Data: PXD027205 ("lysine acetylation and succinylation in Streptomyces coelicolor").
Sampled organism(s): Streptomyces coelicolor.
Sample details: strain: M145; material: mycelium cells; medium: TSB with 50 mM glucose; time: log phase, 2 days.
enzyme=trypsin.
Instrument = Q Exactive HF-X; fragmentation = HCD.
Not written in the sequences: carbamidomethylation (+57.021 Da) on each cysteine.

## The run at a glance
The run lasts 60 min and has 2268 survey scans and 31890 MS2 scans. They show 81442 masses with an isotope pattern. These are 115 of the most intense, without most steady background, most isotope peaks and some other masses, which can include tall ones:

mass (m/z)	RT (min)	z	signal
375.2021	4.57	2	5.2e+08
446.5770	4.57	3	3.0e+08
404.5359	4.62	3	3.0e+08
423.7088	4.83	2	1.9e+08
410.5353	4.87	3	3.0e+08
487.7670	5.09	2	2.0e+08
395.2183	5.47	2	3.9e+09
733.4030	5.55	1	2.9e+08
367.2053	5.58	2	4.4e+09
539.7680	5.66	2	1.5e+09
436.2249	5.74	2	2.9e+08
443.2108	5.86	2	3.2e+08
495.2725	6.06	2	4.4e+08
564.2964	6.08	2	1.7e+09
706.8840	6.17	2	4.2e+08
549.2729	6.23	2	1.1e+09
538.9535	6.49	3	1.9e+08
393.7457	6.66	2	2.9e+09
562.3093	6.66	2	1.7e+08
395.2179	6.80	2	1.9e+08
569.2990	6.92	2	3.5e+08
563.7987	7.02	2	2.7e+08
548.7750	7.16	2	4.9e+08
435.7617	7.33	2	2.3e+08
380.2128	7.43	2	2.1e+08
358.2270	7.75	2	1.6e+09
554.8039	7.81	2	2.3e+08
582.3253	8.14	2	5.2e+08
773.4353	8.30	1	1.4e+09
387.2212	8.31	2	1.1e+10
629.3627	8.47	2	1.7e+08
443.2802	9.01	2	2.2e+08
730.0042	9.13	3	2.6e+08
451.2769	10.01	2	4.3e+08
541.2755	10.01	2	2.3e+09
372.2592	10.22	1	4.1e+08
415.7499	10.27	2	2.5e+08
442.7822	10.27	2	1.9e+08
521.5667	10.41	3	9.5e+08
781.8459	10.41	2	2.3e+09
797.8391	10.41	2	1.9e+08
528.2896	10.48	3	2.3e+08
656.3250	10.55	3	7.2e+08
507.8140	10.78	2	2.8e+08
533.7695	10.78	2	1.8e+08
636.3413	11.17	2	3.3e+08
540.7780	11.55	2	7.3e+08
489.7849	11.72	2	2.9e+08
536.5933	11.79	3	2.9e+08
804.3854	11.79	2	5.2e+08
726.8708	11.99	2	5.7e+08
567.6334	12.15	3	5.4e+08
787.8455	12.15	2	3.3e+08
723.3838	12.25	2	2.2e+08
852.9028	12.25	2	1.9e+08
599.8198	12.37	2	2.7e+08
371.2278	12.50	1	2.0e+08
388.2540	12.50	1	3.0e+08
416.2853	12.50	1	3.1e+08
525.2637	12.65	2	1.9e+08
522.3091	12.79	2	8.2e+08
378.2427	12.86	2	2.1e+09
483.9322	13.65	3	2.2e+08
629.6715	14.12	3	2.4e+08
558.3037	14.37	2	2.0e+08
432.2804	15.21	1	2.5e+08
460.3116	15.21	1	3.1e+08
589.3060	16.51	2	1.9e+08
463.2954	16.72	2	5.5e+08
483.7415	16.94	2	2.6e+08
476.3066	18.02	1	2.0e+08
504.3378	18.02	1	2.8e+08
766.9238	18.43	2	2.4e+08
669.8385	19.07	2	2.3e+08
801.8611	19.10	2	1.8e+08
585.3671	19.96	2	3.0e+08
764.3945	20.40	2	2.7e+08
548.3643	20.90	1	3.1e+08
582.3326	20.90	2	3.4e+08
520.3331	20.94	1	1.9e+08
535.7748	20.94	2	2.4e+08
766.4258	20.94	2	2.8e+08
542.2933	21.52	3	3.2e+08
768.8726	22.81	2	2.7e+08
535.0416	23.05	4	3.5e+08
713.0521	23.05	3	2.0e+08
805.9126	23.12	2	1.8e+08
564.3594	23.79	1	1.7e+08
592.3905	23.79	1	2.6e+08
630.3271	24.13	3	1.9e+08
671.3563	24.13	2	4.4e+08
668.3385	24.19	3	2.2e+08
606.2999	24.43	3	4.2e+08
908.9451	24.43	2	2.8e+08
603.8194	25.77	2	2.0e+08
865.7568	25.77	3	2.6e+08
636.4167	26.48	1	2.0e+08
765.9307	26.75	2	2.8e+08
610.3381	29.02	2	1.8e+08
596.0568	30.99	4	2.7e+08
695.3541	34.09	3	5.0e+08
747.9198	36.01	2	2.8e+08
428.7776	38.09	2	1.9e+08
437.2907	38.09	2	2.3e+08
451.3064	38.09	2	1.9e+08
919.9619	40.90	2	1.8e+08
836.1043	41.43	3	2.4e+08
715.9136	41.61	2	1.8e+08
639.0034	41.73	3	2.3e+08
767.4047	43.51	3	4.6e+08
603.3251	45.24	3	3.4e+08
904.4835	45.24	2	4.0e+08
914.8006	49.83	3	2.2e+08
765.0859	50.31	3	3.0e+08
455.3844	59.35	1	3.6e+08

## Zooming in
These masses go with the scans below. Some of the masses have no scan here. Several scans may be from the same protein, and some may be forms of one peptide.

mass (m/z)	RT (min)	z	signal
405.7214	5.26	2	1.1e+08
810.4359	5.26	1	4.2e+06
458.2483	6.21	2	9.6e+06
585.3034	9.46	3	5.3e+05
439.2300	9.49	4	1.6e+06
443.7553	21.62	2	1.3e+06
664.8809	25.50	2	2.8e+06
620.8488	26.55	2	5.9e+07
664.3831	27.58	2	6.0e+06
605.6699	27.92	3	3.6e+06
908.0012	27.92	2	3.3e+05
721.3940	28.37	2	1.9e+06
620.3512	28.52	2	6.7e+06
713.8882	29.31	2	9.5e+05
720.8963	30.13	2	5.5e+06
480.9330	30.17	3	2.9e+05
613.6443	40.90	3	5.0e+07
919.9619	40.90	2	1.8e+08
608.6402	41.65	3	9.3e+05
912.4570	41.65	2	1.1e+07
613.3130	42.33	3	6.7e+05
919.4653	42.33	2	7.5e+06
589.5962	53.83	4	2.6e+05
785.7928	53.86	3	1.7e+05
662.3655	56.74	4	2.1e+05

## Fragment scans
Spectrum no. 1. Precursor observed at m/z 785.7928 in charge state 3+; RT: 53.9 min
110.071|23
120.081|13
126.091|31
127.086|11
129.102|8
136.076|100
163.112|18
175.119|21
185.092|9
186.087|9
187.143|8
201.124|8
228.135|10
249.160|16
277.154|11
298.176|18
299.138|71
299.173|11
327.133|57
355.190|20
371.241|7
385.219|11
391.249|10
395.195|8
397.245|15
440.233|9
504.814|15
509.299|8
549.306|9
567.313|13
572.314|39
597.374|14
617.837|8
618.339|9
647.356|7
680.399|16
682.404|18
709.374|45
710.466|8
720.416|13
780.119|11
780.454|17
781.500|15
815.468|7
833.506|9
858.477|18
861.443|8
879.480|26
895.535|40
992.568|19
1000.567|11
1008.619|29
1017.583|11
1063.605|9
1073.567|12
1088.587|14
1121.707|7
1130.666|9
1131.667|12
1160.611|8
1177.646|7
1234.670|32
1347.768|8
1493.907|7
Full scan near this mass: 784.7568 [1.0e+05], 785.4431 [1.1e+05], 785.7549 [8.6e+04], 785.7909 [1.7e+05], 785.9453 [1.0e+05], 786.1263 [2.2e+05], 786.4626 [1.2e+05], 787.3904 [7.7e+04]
Assignments: 709.37 y7+ | 895.54 b8+ | 572.31 y6+ | 1234.67 y12+ | 126.09 imm K(ac)-NH3 | 1008.62 b9+ | 879.48 y8+ | 110.07 imm H | 175.12 y1+ | 355.19 y7++ | 992.57 y9+ | 682.40 b13++ | 780.45 p-NH3+++ isotope | 504.81 b9++ | 781.50 b7+ | 597.37 b5+ | 299.17 internal LAN | 780.12 p-NH3+++ | 385.22 b3+ | 127.09 b2-NH3++ | 391.25 b7++ | 228.14 internal NL | 185.09 internal SP | 1063.61 y10+ | 618.34 y12++ isotope | 186.09 internal AN | 710.47 b6+ | 617.84 y12++ | 1347.77 y13+ | 1160.61 y11-NH3+ | 1121.71 b10+ | 1177.65 y11+ | 371.24 y3+
Proposed peptides: {"RLDVILANLIGNALK(ac)HGGSPVR": "confident"}

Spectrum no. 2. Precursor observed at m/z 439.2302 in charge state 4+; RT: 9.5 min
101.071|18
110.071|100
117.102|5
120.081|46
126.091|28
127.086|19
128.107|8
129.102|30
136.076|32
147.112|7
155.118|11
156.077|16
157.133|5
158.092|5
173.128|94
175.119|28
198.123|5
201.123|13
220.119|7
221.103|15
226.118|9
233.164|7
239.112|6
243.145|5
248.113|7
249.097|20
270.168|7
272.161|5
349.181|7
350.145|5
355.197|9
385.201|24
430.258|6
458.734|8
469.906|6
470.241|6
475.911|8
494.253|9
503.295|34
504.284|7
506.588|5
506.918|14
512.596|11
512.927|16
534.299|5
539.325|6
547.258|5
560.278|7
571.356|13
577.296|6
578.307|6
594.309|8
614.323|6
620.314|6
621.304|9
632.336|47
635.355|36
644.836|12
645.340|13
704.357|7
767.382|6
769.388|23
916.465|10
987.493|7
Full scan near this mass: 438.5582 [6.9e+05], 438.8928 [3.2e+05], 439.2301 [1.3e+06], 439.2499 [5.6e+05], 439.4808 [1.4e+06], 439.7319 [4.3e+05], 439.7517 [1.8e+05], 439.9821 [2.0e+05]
Assignments: 110.07 imm H | 173.13 a2+ | 632.34 y5+ | 120.08 imm F | 503.30 y4+ | 175.12 y1+ | 385.20 y6++ | 769.39 y6+ | 101.07 imm Q | 221.10 internal HT-H2O | 645.34 y11++ isotope | 201.12 b2+ | 644.84 y11++ | 916.47 y7+ | 494.25 y8++ | 475.91 y12+++ | 458.73 y7++ | 594.31 y10++ | 704.36 y12-H2O++ | 987.49 y8+ | 614.32 y5-H2O+ | 239.11 internal HT | 243.15 y4-H2O++ | 272.16 internal SLA | 158.09 y1-NH3+
Proposed peptides: {"TVQHTSLAFHESLQR": "confident"}

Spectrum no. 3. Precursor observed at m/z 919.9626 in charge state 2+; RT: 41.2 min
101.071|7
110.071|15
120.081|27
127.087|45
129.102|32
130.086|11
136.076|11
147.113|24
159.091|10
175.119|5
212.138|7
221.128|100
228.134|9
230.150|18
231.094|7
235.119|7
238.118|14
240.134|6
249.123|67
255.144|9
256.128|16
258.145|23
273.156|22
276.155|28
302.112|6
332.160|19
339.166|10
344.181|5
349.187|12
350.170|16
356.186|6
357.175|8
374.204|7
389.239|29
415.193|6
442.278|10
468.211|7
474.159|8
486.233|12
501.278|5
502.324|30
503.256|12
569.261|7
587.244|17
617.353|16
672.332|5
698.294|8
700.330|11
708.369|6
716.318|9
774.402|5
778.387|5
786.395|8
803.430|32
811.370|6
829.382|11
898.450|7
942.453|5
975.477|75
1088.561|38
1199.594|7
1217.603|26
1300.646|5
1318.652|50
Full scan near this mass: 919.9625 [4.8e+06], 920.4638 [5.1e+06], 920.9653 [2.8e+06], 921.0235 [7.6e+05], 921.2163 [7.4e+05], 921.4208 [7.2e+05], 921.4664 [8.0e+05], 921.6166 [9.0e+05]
Assignments: 221.13 a2+ | 975.48 y8+ | 249.12 b2+ | 1318.65 y11+ | 1088.56 y9+ | 129.10 y1-H2O+ | 803.43 y6+ | 502.32 y4+ | 389.24 y3+ | 276.16 y2+ | 120.08 imm F | 1217.60 y10+ | 147.11 y1+ | 258.15 y2-H2O+ | 273.16 internal TK(carb) | 332.16 b3-H2O+ | 617.35 y5+ | 350.17 b3+ | 503.26 b4-H2O+ | 130.09 y1-NH3+ | 159.09 imm W | 255.14 internal TK(carb)-H2O | 474.16 internal GDWD | 786.40 y6-NH3+ | 1199.59 y10-H2O+ | 374.20 internal TK(carb)T | 302.11 internal DW | 1300.65 y11-H2O+ | 344.18 internal TEL
Proposed peptides: {"TFTK(carb)TELGDWDLLEK": "probable"}

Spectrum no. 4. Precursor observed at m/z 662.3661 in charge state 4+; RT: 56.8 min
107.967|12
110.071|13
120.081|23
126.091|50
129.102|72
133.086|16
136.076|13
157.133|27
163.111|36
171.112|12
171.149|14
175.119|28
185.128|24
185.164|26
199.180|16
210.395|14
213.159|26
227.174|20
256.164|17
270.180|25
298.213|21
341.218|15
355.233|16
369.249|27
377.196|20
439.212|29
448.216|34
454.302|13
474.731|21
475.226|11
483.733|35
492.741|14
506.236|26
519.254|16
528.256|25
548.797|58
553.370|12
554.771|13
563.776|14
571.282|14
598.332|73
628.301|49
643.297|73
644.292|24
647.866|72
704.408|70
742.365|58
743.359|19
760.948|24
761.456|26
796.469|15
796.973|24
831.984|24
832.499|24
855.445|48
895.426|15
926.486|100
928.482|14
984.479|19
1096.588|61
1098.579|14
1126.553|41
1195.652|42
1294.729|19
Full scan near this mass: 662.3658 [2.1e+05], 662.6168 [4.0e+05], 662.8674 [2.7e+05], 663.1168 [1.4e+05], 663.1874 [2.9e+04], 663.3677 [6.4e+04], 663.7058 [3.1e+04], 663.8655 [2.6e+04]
Assignments: 926.49 y8+ | 598.33 y10++ | 643.30 y5+ | 647.87 y11++ | 704.41 y12++ | 1096.59 y9+ | 548.80 y9++ | 742.37 y6+ | 126.09 imm K(ac)-NH3 | 628.30 b7+ | 855.45 y7+ | 1195.65 y10+ | 1126.55 b13+ | 483.73 b11-H2O++ | 448.22 b10-H2O++ | 175.12 y1+ | 369.25 internal VVK(ac) | 157.13 internal AI-CO | 761.46 y13++ isotope | 506.24 y4+ | 185.16 internal LV-CO | 213.16 internal LV | 270.18 internal VK(ac) | 528.26 b12++ | 760.95 y13++ | 185.13 internal AI | 831.98 y15++ | 796.97 y14++ isotope | 120.08 b3-H2O++ | 298.21 internal AIL | 377.20 y3+ | 227.17 internal IL | 1294.73 y11+ | 984.48 b11+ | 256.16 internal AAI | 519.25 b12-H2O++ | 355.23 internal K(ac)AL | 199.18 internal IL-CO | 341.22 internal VK(ac)A | 796.47 y14++ | 895.43 b10-H2O+ | 492.74 b11++ | 563.78 b13++ | 571.28 b6+ | 110.07 imm H | 454.30 internal VK(ac)AL | 554.77 b13-H2O++
Proposed peptides: {"KAGGEQGPTSAAAILVVK(ac)ALVHEAMR": "confident"}

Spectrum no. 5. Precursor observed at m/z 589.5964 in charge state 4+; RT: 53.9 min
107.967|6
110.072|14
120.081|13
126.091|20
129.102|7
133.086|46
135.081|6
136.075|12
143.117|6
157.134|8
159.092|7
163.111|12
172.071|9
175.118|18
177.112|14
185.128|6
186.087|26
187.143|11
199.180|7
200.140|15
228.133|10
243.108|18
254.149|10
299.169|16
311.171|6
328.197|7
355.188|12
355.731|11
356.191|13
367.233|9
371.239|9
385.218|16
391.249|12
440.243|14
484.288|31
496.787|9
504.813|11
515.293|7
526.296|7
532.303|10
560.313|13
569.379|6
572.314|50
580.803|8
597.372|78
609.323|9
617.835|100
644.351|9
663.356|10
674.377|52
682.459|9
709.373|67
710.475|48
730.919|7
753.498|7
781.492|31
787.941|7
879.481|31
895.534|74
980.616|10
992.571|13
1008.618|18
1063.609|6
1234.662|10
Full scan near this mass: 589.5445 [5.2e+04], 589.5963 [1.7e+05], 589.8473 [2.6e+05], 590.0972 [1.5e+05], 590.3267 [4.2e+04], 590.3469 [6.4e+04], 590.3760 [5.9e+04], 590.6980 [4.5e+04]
The same neutral mass as scan 1, in a different charge state and at about the same time. Shared peaks include that scan's y1+, y3+, y6+, y7+, y7++, y8+, y12+ and y12++.
Assignments: 617.84 y12++ | 597.37 b5+ | 895.53 b8+ | 709.37 y7+ | 674.38 y13++ | 572.31 y6+ | 879.48 y8+ | 484.29 b4+ | 781.49 b7+ | 186.09 internal AN | 126.09 imm K(ac)-NH3 | 175.12 y1+ | 1008.62 b9+ | 243.11 internal GNA | 385.22 b3+ | 299.17 internal LAN | 200.14 internal NL-CO | 110.07 imm H | 440.24 y8++ | 356.19 internal IGNA | 355.19 y7++ | 391.25 b7++ | 355.73 b6++ | 504.81 b9++ | 228.13 internal NL | 1234.66 y12+ | 532.30 y10++ | 496.79 y9++ | 609.32 y12-NH3++ | 371.24 y3+ | 172.07 internal GN | 157.13 internal LA-CO | 730.92 y14++ | 753.50 a7+ | 515.29 y5+ | 787.94 y15++ | 569.38 a5+ | 185.13 internal LA | 143.12 imm K(ac)
Proposed peptides: {"RLDVILANLIGNALK(ac)HGGSPVR": "confident"}

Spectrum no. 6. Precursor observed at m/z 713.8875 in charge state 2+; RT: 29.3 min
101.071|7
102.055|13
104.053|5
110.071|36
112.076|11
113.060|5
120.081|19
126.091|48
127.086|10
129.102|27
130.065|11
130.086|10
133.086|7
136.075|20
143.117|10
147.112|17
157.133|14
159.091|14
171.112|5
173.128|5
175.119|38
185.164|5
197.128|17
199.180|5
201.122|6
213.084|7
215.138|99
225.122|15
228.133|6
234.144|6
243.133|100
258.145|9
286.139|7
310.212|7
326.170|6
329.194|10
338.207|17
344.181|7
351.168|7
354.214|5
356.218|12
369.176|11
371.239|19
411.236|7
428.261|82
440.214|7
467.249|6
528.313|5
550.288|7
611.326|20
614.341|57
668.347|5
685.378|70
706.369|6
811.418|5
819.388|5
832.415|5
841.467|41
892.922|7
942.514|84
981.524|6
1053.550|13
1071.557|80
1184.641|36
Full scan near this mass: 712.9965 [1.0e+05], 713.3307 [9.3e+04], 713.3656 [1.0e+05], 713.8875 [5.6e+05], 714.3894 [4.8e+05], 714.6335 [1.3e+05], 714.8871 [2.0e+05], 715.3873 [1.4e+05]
Assignments: 243.13 b2+ | 215.14 a2+ | 942.51 y8+ | 428.26 y4+ | 1071.56 y9+ | 685.38 y6+ | 614.34 y5+ | 841.47 y7+ | 175.12 y1+ | 1184.64 y10+ | 371.24 y3+ | 197.13 internal PV | 338.21 b3-H2O+ | 225.12 b2-H2O+ | 159.09 imm W | 1053.55 y9-H2O+ | 102.06 a1+ | 356.22 b3+ | 258.15 internal TK(fo) | 411.24 y4-NH3+ | 344.18 internal LET | 467.25 b4-H2O+ | 326.17 internal LET-H2O | 228.13 internal K(fo)A | 354.21 y3-NH3+ | 668.35 y6-NH3+
Proposed peptides: {"ELLETK(fo)AWGPVR": "probable"}

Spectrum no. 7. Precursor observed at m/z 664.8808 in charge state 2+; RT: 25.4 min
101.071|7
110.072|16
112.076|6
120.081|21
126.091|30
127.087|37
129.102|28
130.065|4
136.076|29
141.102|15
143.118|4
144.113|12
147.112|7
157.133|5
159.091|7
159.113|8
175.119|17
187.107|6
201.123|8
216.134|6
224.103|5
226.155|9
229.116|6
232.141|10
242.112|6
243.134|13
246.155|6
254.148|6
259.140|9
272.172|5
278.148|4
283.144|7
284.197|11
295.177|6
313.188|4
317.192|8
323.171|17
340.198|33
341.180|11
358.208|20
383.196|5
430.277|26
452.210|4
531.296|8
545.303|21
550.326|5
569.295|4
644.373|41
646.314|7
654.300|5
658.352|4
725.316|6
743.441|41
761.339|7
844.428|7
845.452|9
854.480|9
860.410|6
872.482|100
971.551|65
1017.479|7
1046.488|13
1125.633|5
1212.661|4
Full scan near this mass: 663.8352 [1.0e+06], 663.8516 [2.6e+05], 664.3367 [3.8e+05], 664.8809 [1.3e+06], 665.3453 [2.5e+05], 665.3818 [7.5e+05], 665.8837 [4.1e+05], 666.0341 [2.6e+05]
Assignments: 872.48 y8+ | 971.55 y9+ | 644.37 y6+ | 743.44 y7+ | 126.09 imm K(ac)-NH3 | 430.28 y4+ | 545.30 y5+ | 175.12 y1+ | 317.19 y3+ | 159.11 a2+ | 187.11 b2+ | 246.16 y2+ | 143.12 imm K(ac)
Proposed peptides: {"VSK(ac)VEVVDLAAR at M+1": "probable"}

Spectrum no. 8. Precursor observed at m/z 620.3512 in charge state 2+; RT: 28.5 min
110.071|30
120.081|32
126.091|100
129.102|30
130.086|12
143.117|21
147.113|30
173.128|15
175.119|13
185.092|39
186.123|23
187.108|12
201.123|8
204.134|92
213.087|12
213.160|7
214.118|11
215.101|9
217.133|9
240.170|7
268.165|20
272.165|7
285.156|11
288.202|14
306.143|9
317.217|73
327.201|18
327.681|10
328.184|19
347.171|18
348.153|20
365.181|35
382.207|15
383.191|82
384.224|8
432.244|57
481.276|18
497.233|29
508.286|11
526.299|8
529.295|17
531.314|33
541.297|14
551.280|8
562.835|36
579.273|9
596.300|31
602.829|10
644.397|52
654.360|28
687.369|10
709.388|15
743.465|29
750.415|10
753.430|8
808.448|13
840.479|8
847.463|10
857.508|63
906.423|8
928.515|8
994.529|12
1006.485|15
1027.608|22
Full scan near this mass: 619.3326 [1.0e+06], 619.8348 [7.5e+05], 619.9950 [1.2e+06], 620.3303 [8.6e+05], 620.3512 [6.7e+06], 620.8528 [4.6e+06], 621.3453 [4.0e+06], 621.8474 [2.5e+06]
Assignments: 126.09 imm K(ac)-NH3 | 204.13 y2+ | 383.19 b3+ | 317.22 y3+ | 857.51 y8+ | 432.24 y4+ | 644.40 y6+ | 185.09 a2+ | 562.84 y10++ | 365.18 b3-H2O+ | 531.31 y5+ | 596.30 b5+ | 129.10 y1-H2O+ | 147.11 y1+ | 497.23 b4+ | 743.47 y7+ | 186.12 y2-H2O+ | 1027.61 y9+ | 143.12 imm K(ac) | 268.17 internal PK(ac) | 328.18 internal LVD | 481.28 internal PK(ac)NV | 327.20 internal NVL | 382.21 internal PK(ac)N | 709.39 b6+ | 808.45 b7+ | 187.11 y2-NH3+ | 130.09 y1-NH3+ | 213.09 b2+ | 285.16 internal K(ac)N | 214.12 internal NV | 215.10 internal VD | 579.27 b5-NH3+ | 384.22 internal K(ac)NV | 840.48 y8-NH3+ | 240.17 internal PK(ac)-CO | 213.16 internal VL
Proposed peptides: {"DPK(ac)NVLVDIGK": "confident"}

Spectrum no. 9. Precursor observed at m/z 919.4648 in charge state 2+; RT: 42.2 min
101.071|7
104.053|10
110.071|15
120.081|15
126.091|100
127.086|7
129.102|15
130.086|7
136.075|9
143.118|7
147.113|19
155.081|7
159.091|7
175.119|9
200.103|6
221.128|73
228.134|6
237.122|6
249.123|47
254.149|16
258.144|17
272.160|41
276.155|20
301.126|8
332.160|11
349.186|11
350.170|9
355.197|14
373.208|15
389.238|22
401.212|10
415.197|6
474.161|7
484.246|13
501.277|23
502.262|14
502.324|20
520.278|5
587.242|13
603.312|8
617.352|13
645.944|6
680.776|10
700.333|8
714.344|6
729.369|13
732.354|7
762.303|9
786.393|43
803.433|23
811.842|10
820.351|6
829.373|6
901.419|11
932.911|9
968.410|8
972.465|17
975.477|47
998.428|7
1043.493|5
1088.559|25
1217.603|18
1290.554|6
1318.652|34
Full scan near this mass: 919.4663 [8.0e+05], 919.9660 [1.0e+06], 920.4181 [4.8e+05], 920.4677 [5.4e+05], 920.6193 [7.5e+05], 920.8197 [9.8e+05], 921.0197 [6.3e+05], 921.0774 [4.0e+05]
Compared with scan 3, the neutral mass is about 1.00 Da lighter. The peaks in common include scan 3's y3+, y4+, y5+, y6+, y8+, y9+, y10+ and y11+.
Assignments: 126.09 imm K(ac)-NH3 | 221.13 a2+ | 249.12 b2+ | 975.48 y8+ | 786.39 y6-NH3+ | 272.16 internal TK(ac) | 1318.65 y11+ | 1088.56 y9+ | 803.43 y6+ | 389.24 y3+ | 276.16 y2+ | 502.32 y4+ | 147.11 y1+ | 1217.60 y10+ | 258.14 y2-H2O+ | 254.15 internal TK(ac)-H2O | 129.10 y1-H2O+ | 120.08 imm F | 373.21 internal TK(ac)T | 502.26 b4-H2O+ | 355.20 internal TK(ac)T-H2O | 617.35 y5+ | 332.16 b3-H2O+ | 901.42 y7-NH3+ | 350.17 b3+ | 603.31 b5-H2O+ | 143.12 imm K(ac) | 159.09 imm W | 474.16 internal GDWD | 732.35 b6-H2O+ | 130.09 y1-NH3+ | 415.20 internal WDL | 520.28 b4+
Proposed peptides: {"TFTK(ac)TELGDWDLLEK": "confident"}

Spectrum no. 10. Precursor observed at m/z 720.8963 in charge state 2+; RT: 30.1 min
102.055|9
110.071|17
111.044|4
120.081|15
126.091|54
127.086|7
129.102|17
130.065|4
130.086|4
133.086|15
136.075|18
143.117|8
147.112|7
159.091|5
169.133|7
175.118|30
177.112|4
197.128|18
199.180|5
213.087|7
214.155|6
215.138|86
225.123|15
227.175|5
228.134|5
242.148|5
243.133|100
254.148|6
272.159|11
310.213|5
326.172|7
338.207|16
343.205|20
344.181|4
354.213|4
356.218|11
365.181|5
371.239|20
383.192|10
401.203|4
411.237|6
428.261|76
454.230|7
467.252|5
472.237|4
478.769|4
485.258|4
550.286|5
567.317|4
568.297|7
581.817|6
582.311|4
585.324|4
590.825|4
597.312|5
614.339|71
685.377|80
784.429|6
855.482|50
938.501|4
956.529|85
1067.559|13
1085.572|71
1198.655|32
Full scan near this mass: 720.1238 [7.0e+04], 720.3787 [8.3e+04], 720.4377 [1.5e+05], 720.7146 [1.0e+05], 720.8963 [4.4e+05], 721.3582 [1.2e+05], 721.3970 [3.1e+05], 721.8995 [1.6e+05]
Compared with scan 6, the neutral mass is about 14.02 Da heavier. The peaks in common include scan 6's b2+, b3+, y1+, y3+, y4+, y5+ and y6+. Moved by the same mass: scan 6's y7+ to 855.48, y8+ to 956.53, y9+ to 1085.57, y10+ to 1198.66.
Assignments: 243.13 b2+ | 215.14 a2+ | 956.53 y8+ | 685.38 y6+ | 428.26 y4+ | 1085.57 y9+ | 614.34 y5+ | 126.09 imm K(ac)-NH3 | 855.48 y7+ | 1198.66 y10+ | 175.12 y1+ | 371.24 y3+ | 197.13 internal PV | 338.21 b3-H2O+ | 225.12 b2-H2O+ | 1067.56 y9-H2O+ | 272.16 internal TK(ac) | 356.22 b3+ | 383.19 internal ETK(ac)-H2O | 102.06 a1+ | 143.12 imm K(ac) | 326.17 internal LET-H2O | 169.13 internal PV-CO | 568.30 b5-H2O+ | 254.15 internal GPV | 411.24 y4-NH3+ | 214.16 internal K(ac)A-CO | 159.09 imm W | 242.15 internal K(ac)A | 199.18 internal LL-CO | 597.31 y5-NH3+ | 467.25 b4-H2O+ | 227.18 internal LL | 478.77 y8++ | 354.21 y3-NH3+ | 590.83 y10-H2O++ | 344.18 internal LET | 472.24 internal ETK(ac)A | 401.20 internal ETK(ac) | 485.26 b4+
Proposed peptides: {"ELLETK(ac)AWGPVR": "confident"}

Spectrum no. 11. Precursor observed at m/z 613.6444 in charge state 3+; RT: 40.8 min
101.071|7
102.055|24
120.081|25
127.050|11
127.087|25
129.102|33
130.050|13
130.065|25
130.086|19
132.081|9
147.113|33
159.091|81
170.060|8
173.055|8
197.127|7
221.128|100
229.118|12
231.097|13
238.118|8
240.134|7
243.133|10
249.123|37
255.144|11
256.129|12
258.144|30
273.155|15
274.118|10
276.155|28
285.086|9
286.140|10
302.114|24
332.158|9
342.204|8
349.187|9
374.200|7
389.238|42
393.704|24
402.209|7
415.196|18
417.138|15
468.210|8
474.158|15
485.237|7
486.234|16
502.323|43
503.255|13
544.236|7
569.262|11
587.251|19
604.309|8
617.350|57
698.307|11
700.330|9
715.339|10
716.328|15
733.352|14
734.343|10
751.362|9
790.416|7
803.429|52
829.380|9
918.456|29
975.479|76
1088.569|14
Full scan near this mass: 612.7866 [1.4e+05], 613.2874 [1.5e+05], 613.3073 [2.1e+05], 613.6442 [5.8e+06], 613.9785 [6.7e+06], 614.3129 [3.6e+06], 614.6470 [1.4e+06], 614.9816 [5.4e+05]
Same neutral mass as scan 3, in a different charge state and at about the same time. Recurring here: scan 3's y1+, y2+, y3+, y4+, y5+, y6+, y8+ and y9+.
Assignments: 221.13 a2+ | 159.09 imm W | 975.48 y8+ | 617.35 y5+ | 803.43 y6+ | 502.32 y4+ | 389.24 y3+ | 249.12 b2+ | 129.10 y1-H2O+ | 147.11 y1+ | 258.14 y2-H2O+ | 918.46 y7+ | 276.16 y2+ | 120.08 imm F | 393.70 y6-NH3++ | 302.11 internal DW | 102.06 imm E | 130.09 y1-NH3+ | 415.20 internal WDL | 273.16 internal TK(carb) | 417.14 internal DWD | 474.16 internal GDWD | 733.35 b6-H2O+ | 1088.57 y9+ | 231.10 internal TE | 229.12 internal DL | 255.14 internal TK(carb)-H2O | 274.12 internal DW-CO | 286.14 internal LGD | 243.13 internal EL | 332.16 b3-H2O+ | 751.36 b6+ | 173.06 internal GD | 342.20 internal DLL | 604.31 b5-H2O+
Proposed peptides: {"TFTK(carb)TELGDWDLLEK": "probable"}

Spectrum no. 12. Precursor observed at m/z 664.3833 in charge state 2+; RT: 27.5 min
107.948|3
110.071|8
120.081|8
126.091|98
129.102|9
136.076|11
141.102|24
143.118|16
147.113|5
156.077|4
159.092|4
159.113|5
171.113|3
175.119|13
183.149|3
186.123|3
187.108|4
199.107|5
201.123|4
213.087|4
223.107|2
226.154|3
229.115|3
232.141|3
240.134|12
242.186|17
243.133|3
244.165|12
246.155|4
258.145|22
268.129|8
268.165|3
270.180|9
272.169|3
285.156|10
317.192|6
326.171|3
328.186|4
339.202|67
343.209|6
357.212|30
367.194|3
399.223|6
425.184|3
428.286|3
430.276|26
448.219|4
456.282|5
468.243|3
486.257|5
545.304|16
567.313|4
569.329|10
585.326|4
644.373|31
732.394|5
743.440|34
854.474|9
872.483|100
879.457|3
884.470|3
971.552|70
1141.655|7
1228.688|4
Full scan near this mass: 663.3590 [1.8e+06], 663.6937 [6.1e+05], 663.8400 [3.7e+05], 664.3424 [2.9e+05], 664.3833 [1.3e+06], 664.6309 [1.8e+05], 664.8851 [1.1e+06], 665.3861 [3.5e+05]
Assignments: 872.48 y8+ | 126.09 imm K(ac)-NH3 | 971.55 y9+ | 339.20 b3-H2O+ | 743.44 y7+ | 644.37 y6+ | 357.21 b3+ | 430.28 y4+ | 258.15 internal SK(ac) | 242.19 internal K(ac)V-CO | 143.12 imm K(ac) | 545.30 y5+ | 175.12 y1+ | 240.13 internal SK(ac)-H2O | 270.18 internal K(ac)V | 854.47 y8-H2O+ | 1141.66 y10+ | 399.22 internal K(ac)VE | 317.19 y3+ | 159.11 a2+ | 456.28 b4+ | 486.26 internal SK(ac)VE | 585.33 b5+ | 187.11 b2+ | 567.31 b5-H2O+ | 246.16 y2+ | 1228.69 y11+ | 328.19 internal VEV | 428.29 a4+
Proposed peptides: {"VSK(ac)VEVVDLAAR": "confident"}

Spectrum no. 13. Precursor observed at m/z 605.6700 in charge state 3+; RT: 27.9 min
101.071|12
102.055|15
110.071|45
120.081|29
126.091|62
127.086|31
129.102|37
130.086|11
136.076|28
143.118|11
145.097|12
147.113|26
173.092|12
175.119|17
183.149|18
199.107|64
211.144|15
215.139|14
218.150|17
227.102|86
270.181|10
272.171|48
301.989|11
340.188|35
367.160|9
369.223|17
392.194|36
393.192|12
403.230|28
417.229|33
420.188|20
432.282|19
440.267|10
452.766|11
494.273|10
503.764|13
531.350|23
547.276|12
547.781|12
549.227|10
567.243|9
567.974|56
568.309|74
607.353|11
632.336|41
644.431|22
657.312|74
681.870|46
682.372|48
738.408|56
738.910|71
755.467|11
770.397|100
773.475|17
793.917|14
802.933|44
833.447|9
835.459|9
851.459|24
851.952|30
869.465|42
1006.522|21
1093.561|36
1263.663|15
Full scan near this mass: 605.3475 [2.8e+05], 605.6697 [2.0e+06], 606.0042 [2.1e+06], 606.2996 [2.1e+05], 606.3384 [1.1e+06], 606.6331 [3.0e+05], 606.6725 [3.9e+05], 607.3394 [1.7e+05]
Assignments: 770.40 y7+ | 568.31 y15+++ isotope | 657.31 y6+ | 738.91 y13++ isotope | 126.09 imm K(ac)-NH3 | 567.97 y15+++ | 738.41 y13++ | 682.37 y12++ isotope | 272.17 y2+ | 681.87 y12++ | 110.07 imm H | 802.93 y14++ | 869.47 y8+ | 632.34 y11++ | 1093.56 y10+ | 340.19 b3+ | 851.46 y15++ | 1006.52 y9+ | 183.15 a2+ | 369.22 y3+ | 102.06 imm E | 1263.66 y11+ | 211.14 b2+ | 793.92 y14-H2O++ | 503.76 y9++ | 547.78 y10++ isotope | 547.28 y10++ | 143.12 imm K(ac) | 440.27 y4+ | 270.18 internal VLG | 494.27 internal VK(ac)SH
Proposed peptides: {"IPEIVK(ac)SHVLGCAPRP": "confident"}

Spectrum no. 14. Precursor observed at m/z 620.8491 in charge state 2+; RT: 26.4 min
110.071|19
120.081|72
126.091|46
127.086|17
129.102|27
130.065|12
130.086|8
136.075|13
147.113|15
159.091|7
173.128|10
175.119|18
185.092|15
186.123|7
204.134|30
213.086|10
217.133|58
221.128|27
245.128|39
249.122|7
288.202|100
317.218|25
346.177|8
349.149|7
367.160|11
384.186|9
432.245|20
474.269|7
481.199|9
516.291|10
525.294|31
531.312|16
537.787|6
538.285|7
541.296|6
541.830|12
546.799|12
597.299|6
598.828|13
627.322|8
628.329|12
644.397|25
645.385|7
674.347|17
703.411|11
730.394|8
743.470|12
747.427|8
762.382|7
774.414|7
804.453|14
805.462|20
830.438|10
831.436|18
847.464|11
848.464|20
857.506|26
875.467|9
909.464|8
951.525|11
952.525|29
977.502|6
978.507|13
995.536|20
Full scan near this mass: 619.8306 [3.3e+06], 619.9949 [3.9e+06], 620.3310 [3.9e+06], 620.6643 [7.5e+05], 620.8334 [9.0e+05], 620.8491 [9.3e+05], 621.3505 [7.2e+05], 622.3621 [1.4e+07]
Relative to scan 8, the neutral mass is about 1.00 Da heavier. The peaks in common include scan 8's y1+, y2+, y3+, y4+, y5+, y6+, y7+ and y8+. Moved by the same mass: that scan's b3+ to 384.19, b5+ to 597.30.
Assignments: 204.13 y2+ | 129.10 y1-H2O+ | 857.51 y8+ | 317.22 y3+ | 644.40 y6+ | 432.25 y4+ | 531.31 y5+ | 185.09 a2+ | 147.11 y1+ | 743.47 y7+ | 367.16 b3-NH3+ | 213.09 b2+ | 481.20 b4-NH3+ | 384.19 b3+ | 130.09 y1-NH3+ | 186.12 y2-H2O+ | 597.30 b5+
Proposed peptides: {"DPK(carb)NVLVDIGK": "probable"}

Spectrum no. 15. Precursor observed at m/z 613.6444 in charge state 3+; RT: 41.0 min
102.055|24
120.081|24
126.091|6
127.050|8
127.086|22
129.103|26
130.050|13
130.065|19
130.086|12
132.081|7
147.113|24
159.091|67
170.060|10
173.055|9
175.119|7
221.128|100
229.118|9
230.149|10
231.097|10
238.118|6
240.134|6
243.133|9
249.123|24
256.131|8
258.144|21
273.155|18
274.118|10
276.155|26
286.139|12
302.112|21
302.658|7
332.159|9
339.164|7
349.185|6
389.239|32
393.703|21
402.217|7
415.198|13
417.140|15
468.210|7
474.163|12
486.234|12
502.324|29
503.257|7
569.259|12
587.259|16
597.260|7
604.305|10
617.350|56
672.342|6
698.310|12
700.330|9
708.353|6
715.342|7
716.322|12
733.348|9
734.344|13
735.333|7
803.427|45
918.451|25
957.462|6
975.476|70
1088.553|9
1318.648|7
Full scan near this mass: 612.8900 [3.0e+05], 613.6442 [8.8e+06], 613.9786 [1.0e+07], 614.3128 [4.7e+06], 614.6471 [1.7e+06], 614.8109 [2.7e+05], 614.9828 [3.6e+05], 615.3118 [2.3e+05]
Assignments: 221.13 a2+ | 975.48 y8+ | 159.09 imm W | 617.35 y5+ | 803.43 y6+ | 389.24 y3+ | 502.32 y4+ | 129.10 y1-H2O+ | 276.16 y2+ | 918.45 y7+ | 249.12 b2+ | 147.11 y1+ | 102.06 imm E | 120.08 imm F | 393.70 y6-NH3++ | 302.11 internal DW | 258.14 y2-H2O+ | 417.14 internal DWD | 415.20 internal WDL | 286.14 internal LGD | 130.09 y1-NH3+ | 474.16 internal GDWD | 274.12 internal DW-CO | 231.10 internal TE | 1088.55 y9+ | 243.13 internal EL | 332.16 b3-H2O+ | 229.12 internal DL | 173.06 internal GD | 1318.65 y11+ | 402.22 y6++ | 126.09 imm K(ac)-NH3 | 957.46 y8-H2O+
Proposed peptides: {"TFTK(ac)TELGDWDLLEK at M+1": "confident"}

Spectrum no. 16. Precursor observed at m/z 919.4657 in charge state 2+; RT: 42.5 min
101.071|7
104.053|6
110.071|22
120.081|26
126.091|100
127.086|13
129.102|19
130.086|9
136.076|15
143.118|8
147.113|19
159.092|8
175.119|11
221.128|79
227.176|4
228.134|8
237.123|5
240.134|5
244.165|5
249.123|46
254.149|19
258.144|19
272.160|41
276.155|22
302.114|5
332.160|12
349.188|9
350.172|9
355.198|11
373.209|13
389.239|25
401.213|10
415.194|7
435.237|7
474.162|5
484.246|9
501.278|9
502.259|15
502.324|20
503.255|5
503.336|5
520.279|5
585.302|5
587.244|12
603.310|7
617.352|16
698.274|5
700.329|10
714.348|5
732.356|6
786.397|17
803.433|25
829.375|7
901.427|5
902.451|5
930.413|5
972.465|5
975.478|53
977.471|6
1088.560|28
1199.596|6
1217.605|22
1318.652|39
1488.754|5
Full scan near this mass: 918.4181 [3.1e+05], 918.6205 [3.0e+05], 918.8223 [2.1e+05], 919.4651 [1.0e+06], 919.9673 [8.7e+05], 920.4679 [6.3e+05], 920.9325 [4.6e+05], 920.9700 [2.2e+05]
Same precursor as scan 9 and at about the same time. Shared peaks include scan 9's y3+, y4+, y5+, y6+, y8+, y9+, y10+ and y11+.
Assignments: 126.09 imm K(ac)-NH3 | 221.13 a2+ | 975.48 y8+ | 249.12 b2+ | 272.16 internal TK(ac) | 1318.65 y11+ | 1088.56 y9+ | 120.08 imm F | 389.24 y3+ | 803.43 y6+ | 1217.61 y10+ | 276.16 y2+ | 502.32 y4+ | 147.11 y1+ | 129.10 y1-H2O+ | 254.15 internal TK(ac)-H2O | 258.14 y2-H2O+ | 786.40 y6-NH3+ | 617.35 y5+ | 373.21 internal TK(ac)T | 332.16 b3-H2O+ | 355.20 internal TK(ac)T-H2O | 350.17 b3+ | 130.09 y1-NH3+ | 143.12 imm K(ac) | 159.09 imm W | 603.31 b5-H2O+ | 1199.60 y10-H2O+ | 732.36 b6-H2O+ | 503.26 b4-NH3+ | 520.28 b4+ | 302.11 internal DW | 1488.75 y12+ | 244.17 internal TK(ac)-CO | 901.43 y7-NH3+ | 474.16 internal GDWD | 227.18 internal LL
Proposed peptides: {"TFTK(ac)TELGDWDLLEK": "confident"}

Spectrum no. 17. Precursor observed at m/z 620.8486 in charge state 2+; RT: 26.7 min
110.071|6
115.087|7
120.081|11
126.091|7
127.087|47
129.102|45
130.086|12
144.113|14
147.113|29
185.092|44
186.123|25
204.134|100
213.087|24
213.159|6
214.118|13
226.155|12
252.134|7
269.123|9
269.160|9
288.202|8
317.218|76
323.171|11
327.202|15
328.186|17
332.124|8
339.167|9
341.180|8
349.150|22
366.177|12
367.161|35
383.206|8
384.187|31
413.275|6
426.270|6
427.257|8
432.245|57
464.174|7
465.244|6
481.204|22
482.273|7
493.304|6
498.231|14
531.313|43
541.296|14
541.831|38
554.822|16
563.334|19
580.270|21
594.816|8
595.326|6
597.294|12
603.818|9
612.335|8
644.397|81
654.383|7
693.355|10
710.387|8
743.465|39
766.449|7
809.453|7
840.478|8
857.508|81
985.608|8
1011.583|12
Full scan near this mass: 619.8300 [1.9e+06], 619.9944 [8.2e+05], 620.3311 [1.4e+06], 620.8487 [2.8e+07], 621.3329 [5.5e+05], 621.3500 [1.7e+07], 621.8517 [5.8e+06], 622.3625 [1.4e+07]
The same precursor as scan 14 and at about the same time. The peaks in common include that scan's y1+, y2+, y3+, y4+, y5+, y6+, y7+ and y8+.
Assignments: 204.13 y2+ | 857.51 y8+ | 644.40 y6+ | 317.22 y3+ | 432.25 y4+ | 129.10 y1-H2O+ | 185.09 a2+ | 531.31 y5+ | 743.47 y7+ | 367.16 b3-NH3+ | 384.19 b3+ | 147.11 y1+ | 186.12 y2-H2O+ | 213.09 b2+ | 481.20 b4-NH3+ | 580.27 b5-NH3+ | 563.33 y10++ | 328.19 internal LVD | 554.82 y10-NH3++ | 327.20 internal NVL | 498.23 b4+ | 214.12 internal NV | 1011.58 y9-NH3+ | 130.09 y1-NH3+ | 366.18 b3-H2O+ | 597.29 b5+ | 693.36 b6-NH3+ | 269.16 internal PK(carb) | 427.26 internal VLVD | 612.34 p-NH3++ | 840.48 y8-NH3+ | 710.39 b6+ | 383.21 internal PK(carb)N | 482.27 internal PK(carb)NV | 809.45 b7+ | 213.16 internal VL | 426.27 internal NVLV
Proposed peptides: {"DPK(carb)NVLVDIGK": "probable", "(carb)-DPKNVLVDIGK": "unlikely"}
The doubt is over which residue is modified.

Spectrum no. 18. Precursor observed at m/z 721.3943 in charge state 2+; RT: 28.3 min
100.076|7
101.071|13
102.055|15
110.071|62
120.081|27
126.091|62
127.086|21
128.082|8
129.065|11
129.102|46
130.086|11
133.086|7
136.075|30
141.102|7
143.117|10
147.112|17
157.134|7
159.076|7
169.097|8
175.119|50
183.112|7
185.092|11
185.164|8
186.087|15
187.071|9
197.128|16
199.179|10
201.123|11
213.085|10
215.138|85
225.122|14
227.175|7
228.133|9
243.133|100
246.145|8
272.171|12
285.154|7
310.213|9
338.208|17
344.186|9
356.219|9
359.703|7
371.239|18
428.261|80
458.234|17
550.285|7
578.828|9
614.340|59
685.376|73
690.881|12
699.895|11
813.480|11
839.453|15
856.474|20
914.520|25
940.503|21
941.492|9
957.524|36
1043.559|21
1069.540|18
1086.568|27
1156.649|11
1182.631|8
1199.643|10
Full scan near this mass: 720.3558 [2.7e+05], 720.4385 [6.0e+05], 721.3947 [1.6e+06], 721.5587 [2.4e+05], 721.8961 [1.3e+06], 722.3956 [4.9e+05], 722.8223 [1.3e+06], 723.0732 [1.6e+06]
Against scan 10, this peptide measures about 1.00 Da heavier. Shared peaks include that scan's b2+, b3+, y1+, y3+, y4+, y5+ and y6+. Moved by the same mass: scan 10's y7+ to 856.47, y8+ to 957.52, y9+ to 1086.57, y10+ to 1199.64.
Assignments: 243.13 b2+ | 215.14 a2+ | 428.26 y4+ | 685.38 y6+ | 614.34 y5+ | 175.12 y1+ | 957.52 y8+ | 1086.57 y9+ | 940.50 y8-NH3+ | 856.47 y7+ | 371.24 y3+ | 1069.54 y9-NH3+ | 338.21 b3-H2O+ | 197.13 internal PV | 102.06 a1+ | 839.45 y7-NH3+ | 225.12 b2-H2O+ | 199.18 internal LL-CO | 1199.64 y10+ | 356.22 b3+ | 1182.63 y10-NH3+ | 227.18 internal LL
Proposed peptides: {"ELLETK(carb)AWGPVR": "probable"}

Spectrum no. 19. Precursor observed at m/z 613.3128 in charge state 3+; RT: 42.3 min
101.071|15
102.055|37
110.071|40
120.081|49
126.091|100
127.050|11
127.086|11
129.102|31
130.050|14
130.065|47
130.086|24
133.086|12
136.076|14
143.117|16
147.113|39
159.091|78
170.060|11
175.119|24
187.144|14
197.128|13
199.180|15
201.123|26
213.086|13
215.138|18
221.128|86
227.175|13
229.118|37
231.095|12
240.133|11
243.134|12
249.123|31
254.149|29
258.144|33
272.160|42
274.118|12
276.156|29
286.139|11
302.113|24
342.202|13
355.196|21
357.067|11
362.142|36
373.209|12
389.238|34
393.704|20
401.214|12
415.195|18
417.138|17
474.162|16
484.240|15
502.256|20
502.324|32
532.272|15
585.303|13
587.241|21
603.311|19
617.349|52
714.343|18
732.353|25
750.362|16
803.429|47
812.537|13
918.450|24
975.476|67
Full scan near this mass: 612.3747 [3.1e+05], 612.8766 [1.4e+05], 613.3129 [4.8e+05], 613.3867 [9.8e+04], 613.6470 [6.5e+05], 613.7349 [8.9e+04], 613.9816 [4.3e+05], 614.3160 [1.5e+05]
Same neutral mass as scan 16, at another charge and at about the same time. Recurring here: that scan's b2+, y1+, y2+, y3+, y4+, y5+, y6+ and y8+.
Assignments: 126.09 imm K(ac)-NH3 | 221.13 a2+ | 159.09 imm W | 975.48 y8+ | 617.35 y5+ | 120.08 imm F | 803.43 y6+ | 272.16 internal TK(ac) | 147.11 y1+ | 102.06 imm E | 229.12 internal DL | 389.24 y3+ | 258.14 y2-H2O+ | 502.32 y4+ | 129.10 y1-H2O+ | 249.12 b2+ | 254.15 internal TK(ac)-H2O | 276.16 y2+ | 201.12 internal DL-CO | 732.35 b6-H2O+ | 918.45 y7+ | 302.11 internal DW | 130.09 y1-NH3+ | 355.20 internal TK(ac)T-H2O | 393.70 y6-NH3++ | 603.31 b5-H2O+ | 215.14 internal EL-CO | 415.20 internal WDL | 417.14 internal DWD | 143.12 imm K(ac) | 750.36 b6+ | 474.16 internal GDWD | 199.18 internal LL-CO | 213.09 internal TE-H2O | 227.18 internal LL | 342.20 internal DLL | 274.12 internal DW-CO | 243.13 internal EL | 373.21 internal TK(ac)T | 231.10 internal TE | 286.14 internal LGD
Proposed peptides: {"TFTK(ac)TELGDWDLLEK": "confident"}

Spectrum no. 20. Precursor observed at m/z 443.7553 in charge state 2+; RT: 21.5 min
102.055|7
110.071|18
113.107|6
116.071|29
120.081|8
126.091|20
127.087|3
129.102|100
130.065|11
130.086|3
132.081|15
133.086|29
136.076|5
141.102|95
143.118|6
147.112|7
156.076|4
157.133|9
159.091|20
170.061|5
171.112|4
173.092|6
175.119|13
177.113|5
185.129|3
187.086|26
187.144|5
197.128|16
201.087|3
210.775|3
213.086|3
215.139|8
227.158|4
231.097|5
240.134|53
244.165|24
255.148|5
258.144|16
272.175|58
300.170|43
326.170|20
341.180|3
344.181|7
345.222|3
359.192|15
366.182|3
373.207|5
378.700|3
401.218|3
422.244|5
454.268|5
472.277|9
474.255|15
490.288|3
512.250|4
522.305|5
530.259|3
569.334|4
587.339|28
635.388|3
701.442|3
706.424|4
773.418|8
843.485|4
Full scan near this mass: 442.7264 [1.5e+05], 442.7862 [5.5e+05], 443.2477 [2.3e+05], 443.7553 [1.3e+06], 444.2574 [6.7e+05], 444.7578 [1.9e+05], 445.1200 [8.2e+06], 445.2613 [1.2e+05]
Assignments: 272.18 a2+ | 300.17 b2+ | 116.07 y1+ | 587.34 y5+ | 244.17 y2+ | 326.17 internal LTE-H2O | 159.09 imm W | 474.26 y4+ | 359.19 internal TEK | 472.28 internal LTEK | 773.42 y6+ | 344.18 internal LTE | 102.06 imm E | 373.21 y3+ | 569.33 y5-H2O+ | 401.22 internal WLT | 341.18 internal TEK-H2O | 378.70 y6-NH3++ | 530.26 internal WLTE
Proposed peptides: {"LWLTEKP": "confident"}

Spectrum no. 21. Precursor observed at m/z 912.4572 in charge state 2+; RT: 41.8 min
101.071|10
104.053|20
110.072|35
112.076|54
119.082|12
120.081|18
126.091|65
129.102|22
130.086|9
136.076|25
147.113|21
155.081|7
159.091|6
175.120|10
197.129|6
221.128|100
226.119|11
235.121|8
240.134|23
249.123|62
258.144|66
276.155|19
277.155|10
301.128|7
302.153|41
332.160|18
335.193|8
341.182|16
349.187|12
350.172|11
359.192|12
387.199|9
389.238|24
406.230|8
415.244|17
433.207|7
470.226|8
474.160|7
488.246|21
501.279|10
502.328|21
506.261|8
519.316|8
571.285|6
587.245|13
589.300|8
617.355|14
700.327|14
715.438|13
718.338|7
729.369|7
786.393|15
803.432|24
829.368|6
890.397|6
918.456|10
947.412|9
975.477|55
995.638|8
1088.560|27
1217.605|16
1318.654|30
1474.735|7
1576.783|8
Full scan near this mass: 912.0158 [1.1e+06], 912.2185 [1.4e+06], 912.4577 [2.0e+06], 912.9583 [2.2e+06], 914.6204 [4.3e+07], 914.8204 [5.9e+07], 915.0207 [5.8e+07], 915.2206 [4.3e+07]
Relative to scan 9, this peptide measures about 14.02 Da lighter. Shared peaks include that scan's y3+, y4+, y5+, y6+, y8+, y9+, y10+ and y11+. Shifted by that mass: that scan's b4+ to 506.26.
Assignments: 221.13 a2+ | 258.14 y2-H2O+ | 249.12 b2+ | 975.48 y8+ | 1318.65 y11+ | 1088.56 y9+ | 803.43 y6+ | 389.24 y3+ | 129.10 y1-H2O+ | 147.11 y1+ | 502.33 y4+ | 488.25 y8++ | 276.16 y2+ | 120.08 imm F | 332.16 b3-H2O+ | 1217.61 y10+ | 341.18 internal TK(fo)T-H2O | 617.36 y5+ | 359.19 internal TK(fo)T | 350.17 b3+ | 918.46 y7+ | 130.09 y1-NH3+ | 589.30 b5-H2O+ | 506.26 b4+ | 718.34 b12++ | 474.16 internal GDWD | 729.37 y12-NH3++ | 1474.74 y12+ | 159.09 imm W
Proposed peptides: {"TFTK(fo)TELGDWDLLEK": "probable"}

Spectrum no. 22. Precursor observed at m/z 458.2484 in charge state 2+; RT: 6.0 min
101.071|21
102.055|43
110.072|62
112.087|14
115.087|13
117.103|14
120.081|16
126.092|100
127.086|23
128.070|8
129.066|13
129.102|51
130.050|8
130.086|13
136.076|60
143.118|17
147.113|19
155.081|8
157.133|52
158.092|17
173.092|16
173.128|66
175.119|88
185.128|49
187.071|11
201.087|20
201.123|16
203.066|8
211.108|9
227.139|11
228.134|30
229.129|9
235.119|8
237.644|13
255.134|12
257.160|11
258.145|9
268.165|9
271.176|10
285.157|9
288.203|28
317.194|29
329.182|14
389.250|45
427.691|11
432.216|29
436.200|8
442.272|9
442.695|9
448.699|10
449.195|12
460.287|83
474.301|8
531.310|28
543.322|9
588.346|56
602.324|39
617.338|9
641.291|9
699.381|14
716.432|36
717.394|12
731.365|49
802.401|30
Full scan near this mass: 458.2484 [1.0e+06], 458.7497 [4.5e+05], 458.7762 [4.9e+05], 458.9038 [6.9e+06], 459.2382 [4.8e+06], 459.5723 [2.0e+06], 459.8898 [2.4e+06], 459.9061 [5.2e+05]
Assignments: 175.12 y1+ | 157.13 a2+ | 731.37 y7+ | 185.13 b2+ | 102.06 imm E | 602.32 y6+ | 802.40 y8+ | 317.19 y3+ | 432.22 y4+ | 158.09 y1-NH3+ | 112.09 imm R-NH3 | 229.13 y2-NH3+
Proposed peptides: {"LAEAVDAAR": "probable"}

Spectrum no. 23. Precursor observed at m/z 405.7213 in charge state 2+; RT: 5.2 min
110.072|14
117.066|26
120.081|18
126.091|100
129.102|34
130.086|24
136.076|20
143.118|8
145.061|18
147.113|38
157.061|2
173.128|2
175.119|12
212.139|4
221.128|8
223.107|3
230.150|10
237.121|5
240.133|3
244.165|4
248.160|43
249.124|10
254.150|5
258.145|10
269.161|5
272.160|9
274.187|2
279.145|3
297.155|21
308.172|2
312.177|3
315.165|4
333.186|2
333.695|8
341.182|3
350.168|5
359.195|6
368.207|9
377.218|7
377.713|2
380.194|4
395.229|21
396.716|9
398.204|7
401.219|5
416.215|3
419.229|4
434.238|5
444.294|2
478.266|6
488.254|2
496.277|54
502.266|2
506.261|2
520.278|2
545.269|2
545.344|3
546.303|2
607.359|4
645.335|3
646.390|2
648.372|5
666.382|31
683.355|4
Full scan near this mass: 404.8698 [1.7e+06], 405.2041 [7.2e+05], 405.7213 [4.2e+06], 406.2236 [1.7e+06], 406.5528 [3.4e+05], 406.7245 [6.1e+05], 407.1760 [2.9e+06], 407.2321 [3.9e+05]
Assignments: 126.09 imm K(ac)-NH3 | 496.28 y4+ | 248.16 y2+ | 147.11 y1+ | 129.10 y1-H2O+ | 666.38 y5+ | 117.07 a2+ | 130.09 y1-NH3+ | 395.23 y3+ | 297.16 b3-H2O+ | 145.06 b2+ | 120.08 imm F | 230.15 y2-H2O+ | 258.15 internal SK(ac) | 249.12 internal TF | 272.16 internal K(ac)T | 396.72 p-H2O++ | 368.21 y6-H2O++ | 143.12 imm K(ac) | 221.13 internal TF-CO | 333.70 y5++ | 377.22 y3-H2O+ | 398.20 b4-H2O+ | 478.27 y4-H2O+ | 359.20 internal SK(ac)T | 648.37 y5-H2O+ | 401.22 internal K(ac)TF-H2O | 350.17 internal TFT | 254.15 internal K(ac)T-H2O | 419.23 internal K(ac)TF | 244.17 internal K(ac)T-CO | 315.17 b3+ | 240.13 internal SK(ac)-H2O | 341.18 internal SK(ac)T-H2O | 416.22 b4+ | 506.26 internal SK(ac)TF | 545.27 b5-H2O+ | 520.28 internal K(ac)TFT
Proposed peptides: {"GSK(ac)TFTK": "confident"}

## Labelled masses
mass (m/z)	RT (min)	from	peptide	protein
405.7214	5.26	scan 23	GSK(ac)TFTK	Oxidoreductase (Q9K3R0)
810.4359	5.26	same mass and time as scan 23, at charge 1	GSK(ac)TFTK	Oxidoreductase (Q9K3R0)
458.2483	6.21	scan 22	LAEAVDAAR	Oxidoreductase (Q9K3R0)
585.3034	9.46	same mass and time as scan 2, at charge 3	TVQHTSLAFHESLQR	Oxidoreductase (Q9K3R0)
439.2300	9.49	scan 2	TVQHTSLAFHESLQR	Oxidoreductase (Q9K3R0)
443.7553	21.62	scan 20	LWLTEKP	Oxidoreductase (Q9K3R0)
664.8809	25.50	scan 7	VSK(ac)VEVVDLAAR at M+1	nusA
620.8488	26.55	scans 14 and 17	DPK(carb)NVLVDIGK	nusA
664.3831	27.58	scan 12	VSK(ac)VEVVDLAAR	nusA
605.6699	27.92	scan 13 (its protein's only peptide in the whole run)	IPEIVK(ac)SHVLGCAPRP	GntR-family transcriptional regulator (Q9S2Q4) (rests on one peptide)
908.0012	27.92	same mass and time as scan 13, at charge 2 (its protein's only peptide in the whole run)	IPEIVK(ac)SHVLGCAPRP	GntR-family transcriptional regulator (Q9S2Q4) (rests on one peptide)
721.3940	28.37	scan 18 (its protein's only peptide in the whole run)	ELLETK(carb)AWGPVR	Uncharacterized protein (Q9L201) (rests on one peptide)
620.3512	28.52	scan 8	DPK(ac)NVLVDIGK	nusA
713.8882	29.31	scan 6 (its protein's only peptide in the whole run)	ELLETK(fo)AWGPVR	Uncharacterized protein (Q9L201) (rests on one peptide)
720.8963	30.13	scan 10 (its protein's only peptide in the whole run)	ELLETK(ac)AWGPVR	Uncharacterized protein (Q9L201) (rests on one peptide)
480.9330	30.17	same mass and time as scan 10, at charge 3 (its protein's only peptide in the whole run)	ELLETK(ac)AWGPVR	Uncharacterized protein (Q9L201) (rests on one peptide)
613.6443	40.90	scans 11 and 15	TFTK(ac)TELGDWDLLEK at M+1	Oxidoreductase (Q9K3R0)
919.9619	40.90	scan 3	TFTK(carb)TELGDWDLLEK	Oxidoreductase (Q9K3R0)
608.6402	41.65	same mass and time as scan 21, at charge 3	TFTK(fo)TELGDWDLLEK	Oxidoreductase (Q9K3R0)
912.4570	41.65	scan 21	TFTK(fo)TELGDWDLLEK	Oxidoreductase (Q9K3R0)
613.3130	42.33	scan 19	TFTK(ac)TELGDWDLLEK	Oxidoreductase (Q9K3R0)
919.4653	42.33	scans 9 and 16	TFTK(ac)TELGDWDLLEK	Oxidoreductase (Q9K3R0)
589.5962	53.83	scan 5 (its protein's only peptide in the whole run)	RLDVILANLIGNALK(ac)HGGSPVR	afsQ2 (rests on one peptide)
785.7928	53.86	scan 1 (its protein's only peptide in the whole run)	RLDVILANLIGNALK(ac)HGGSPVR	afsQ2 (rests on one peptide)
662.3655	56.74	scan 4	KAGGEQGPTSAAAILVVK(ac)ALVHEAMR	Oxidoreductase (Q9K3R0)

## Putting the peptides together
- Scans 2, 3, 4, 9, 11, 15, 16, 19, 20, 21, 22 and 23: 6 peptides of Oxidoreductase (SCO1088, Q9K3R0). These scans cover residues 69-77, 124-141, 146-160, 204-229 and 266-272 of its 272 residues.
- Scans 7, 8, 12, 14 and 17: 2 peptides of Transcription termination/antitermination protein NusA (nusA, Q9KYR1). These scans cover residues 127-137 and 273-284 of its 340 residues.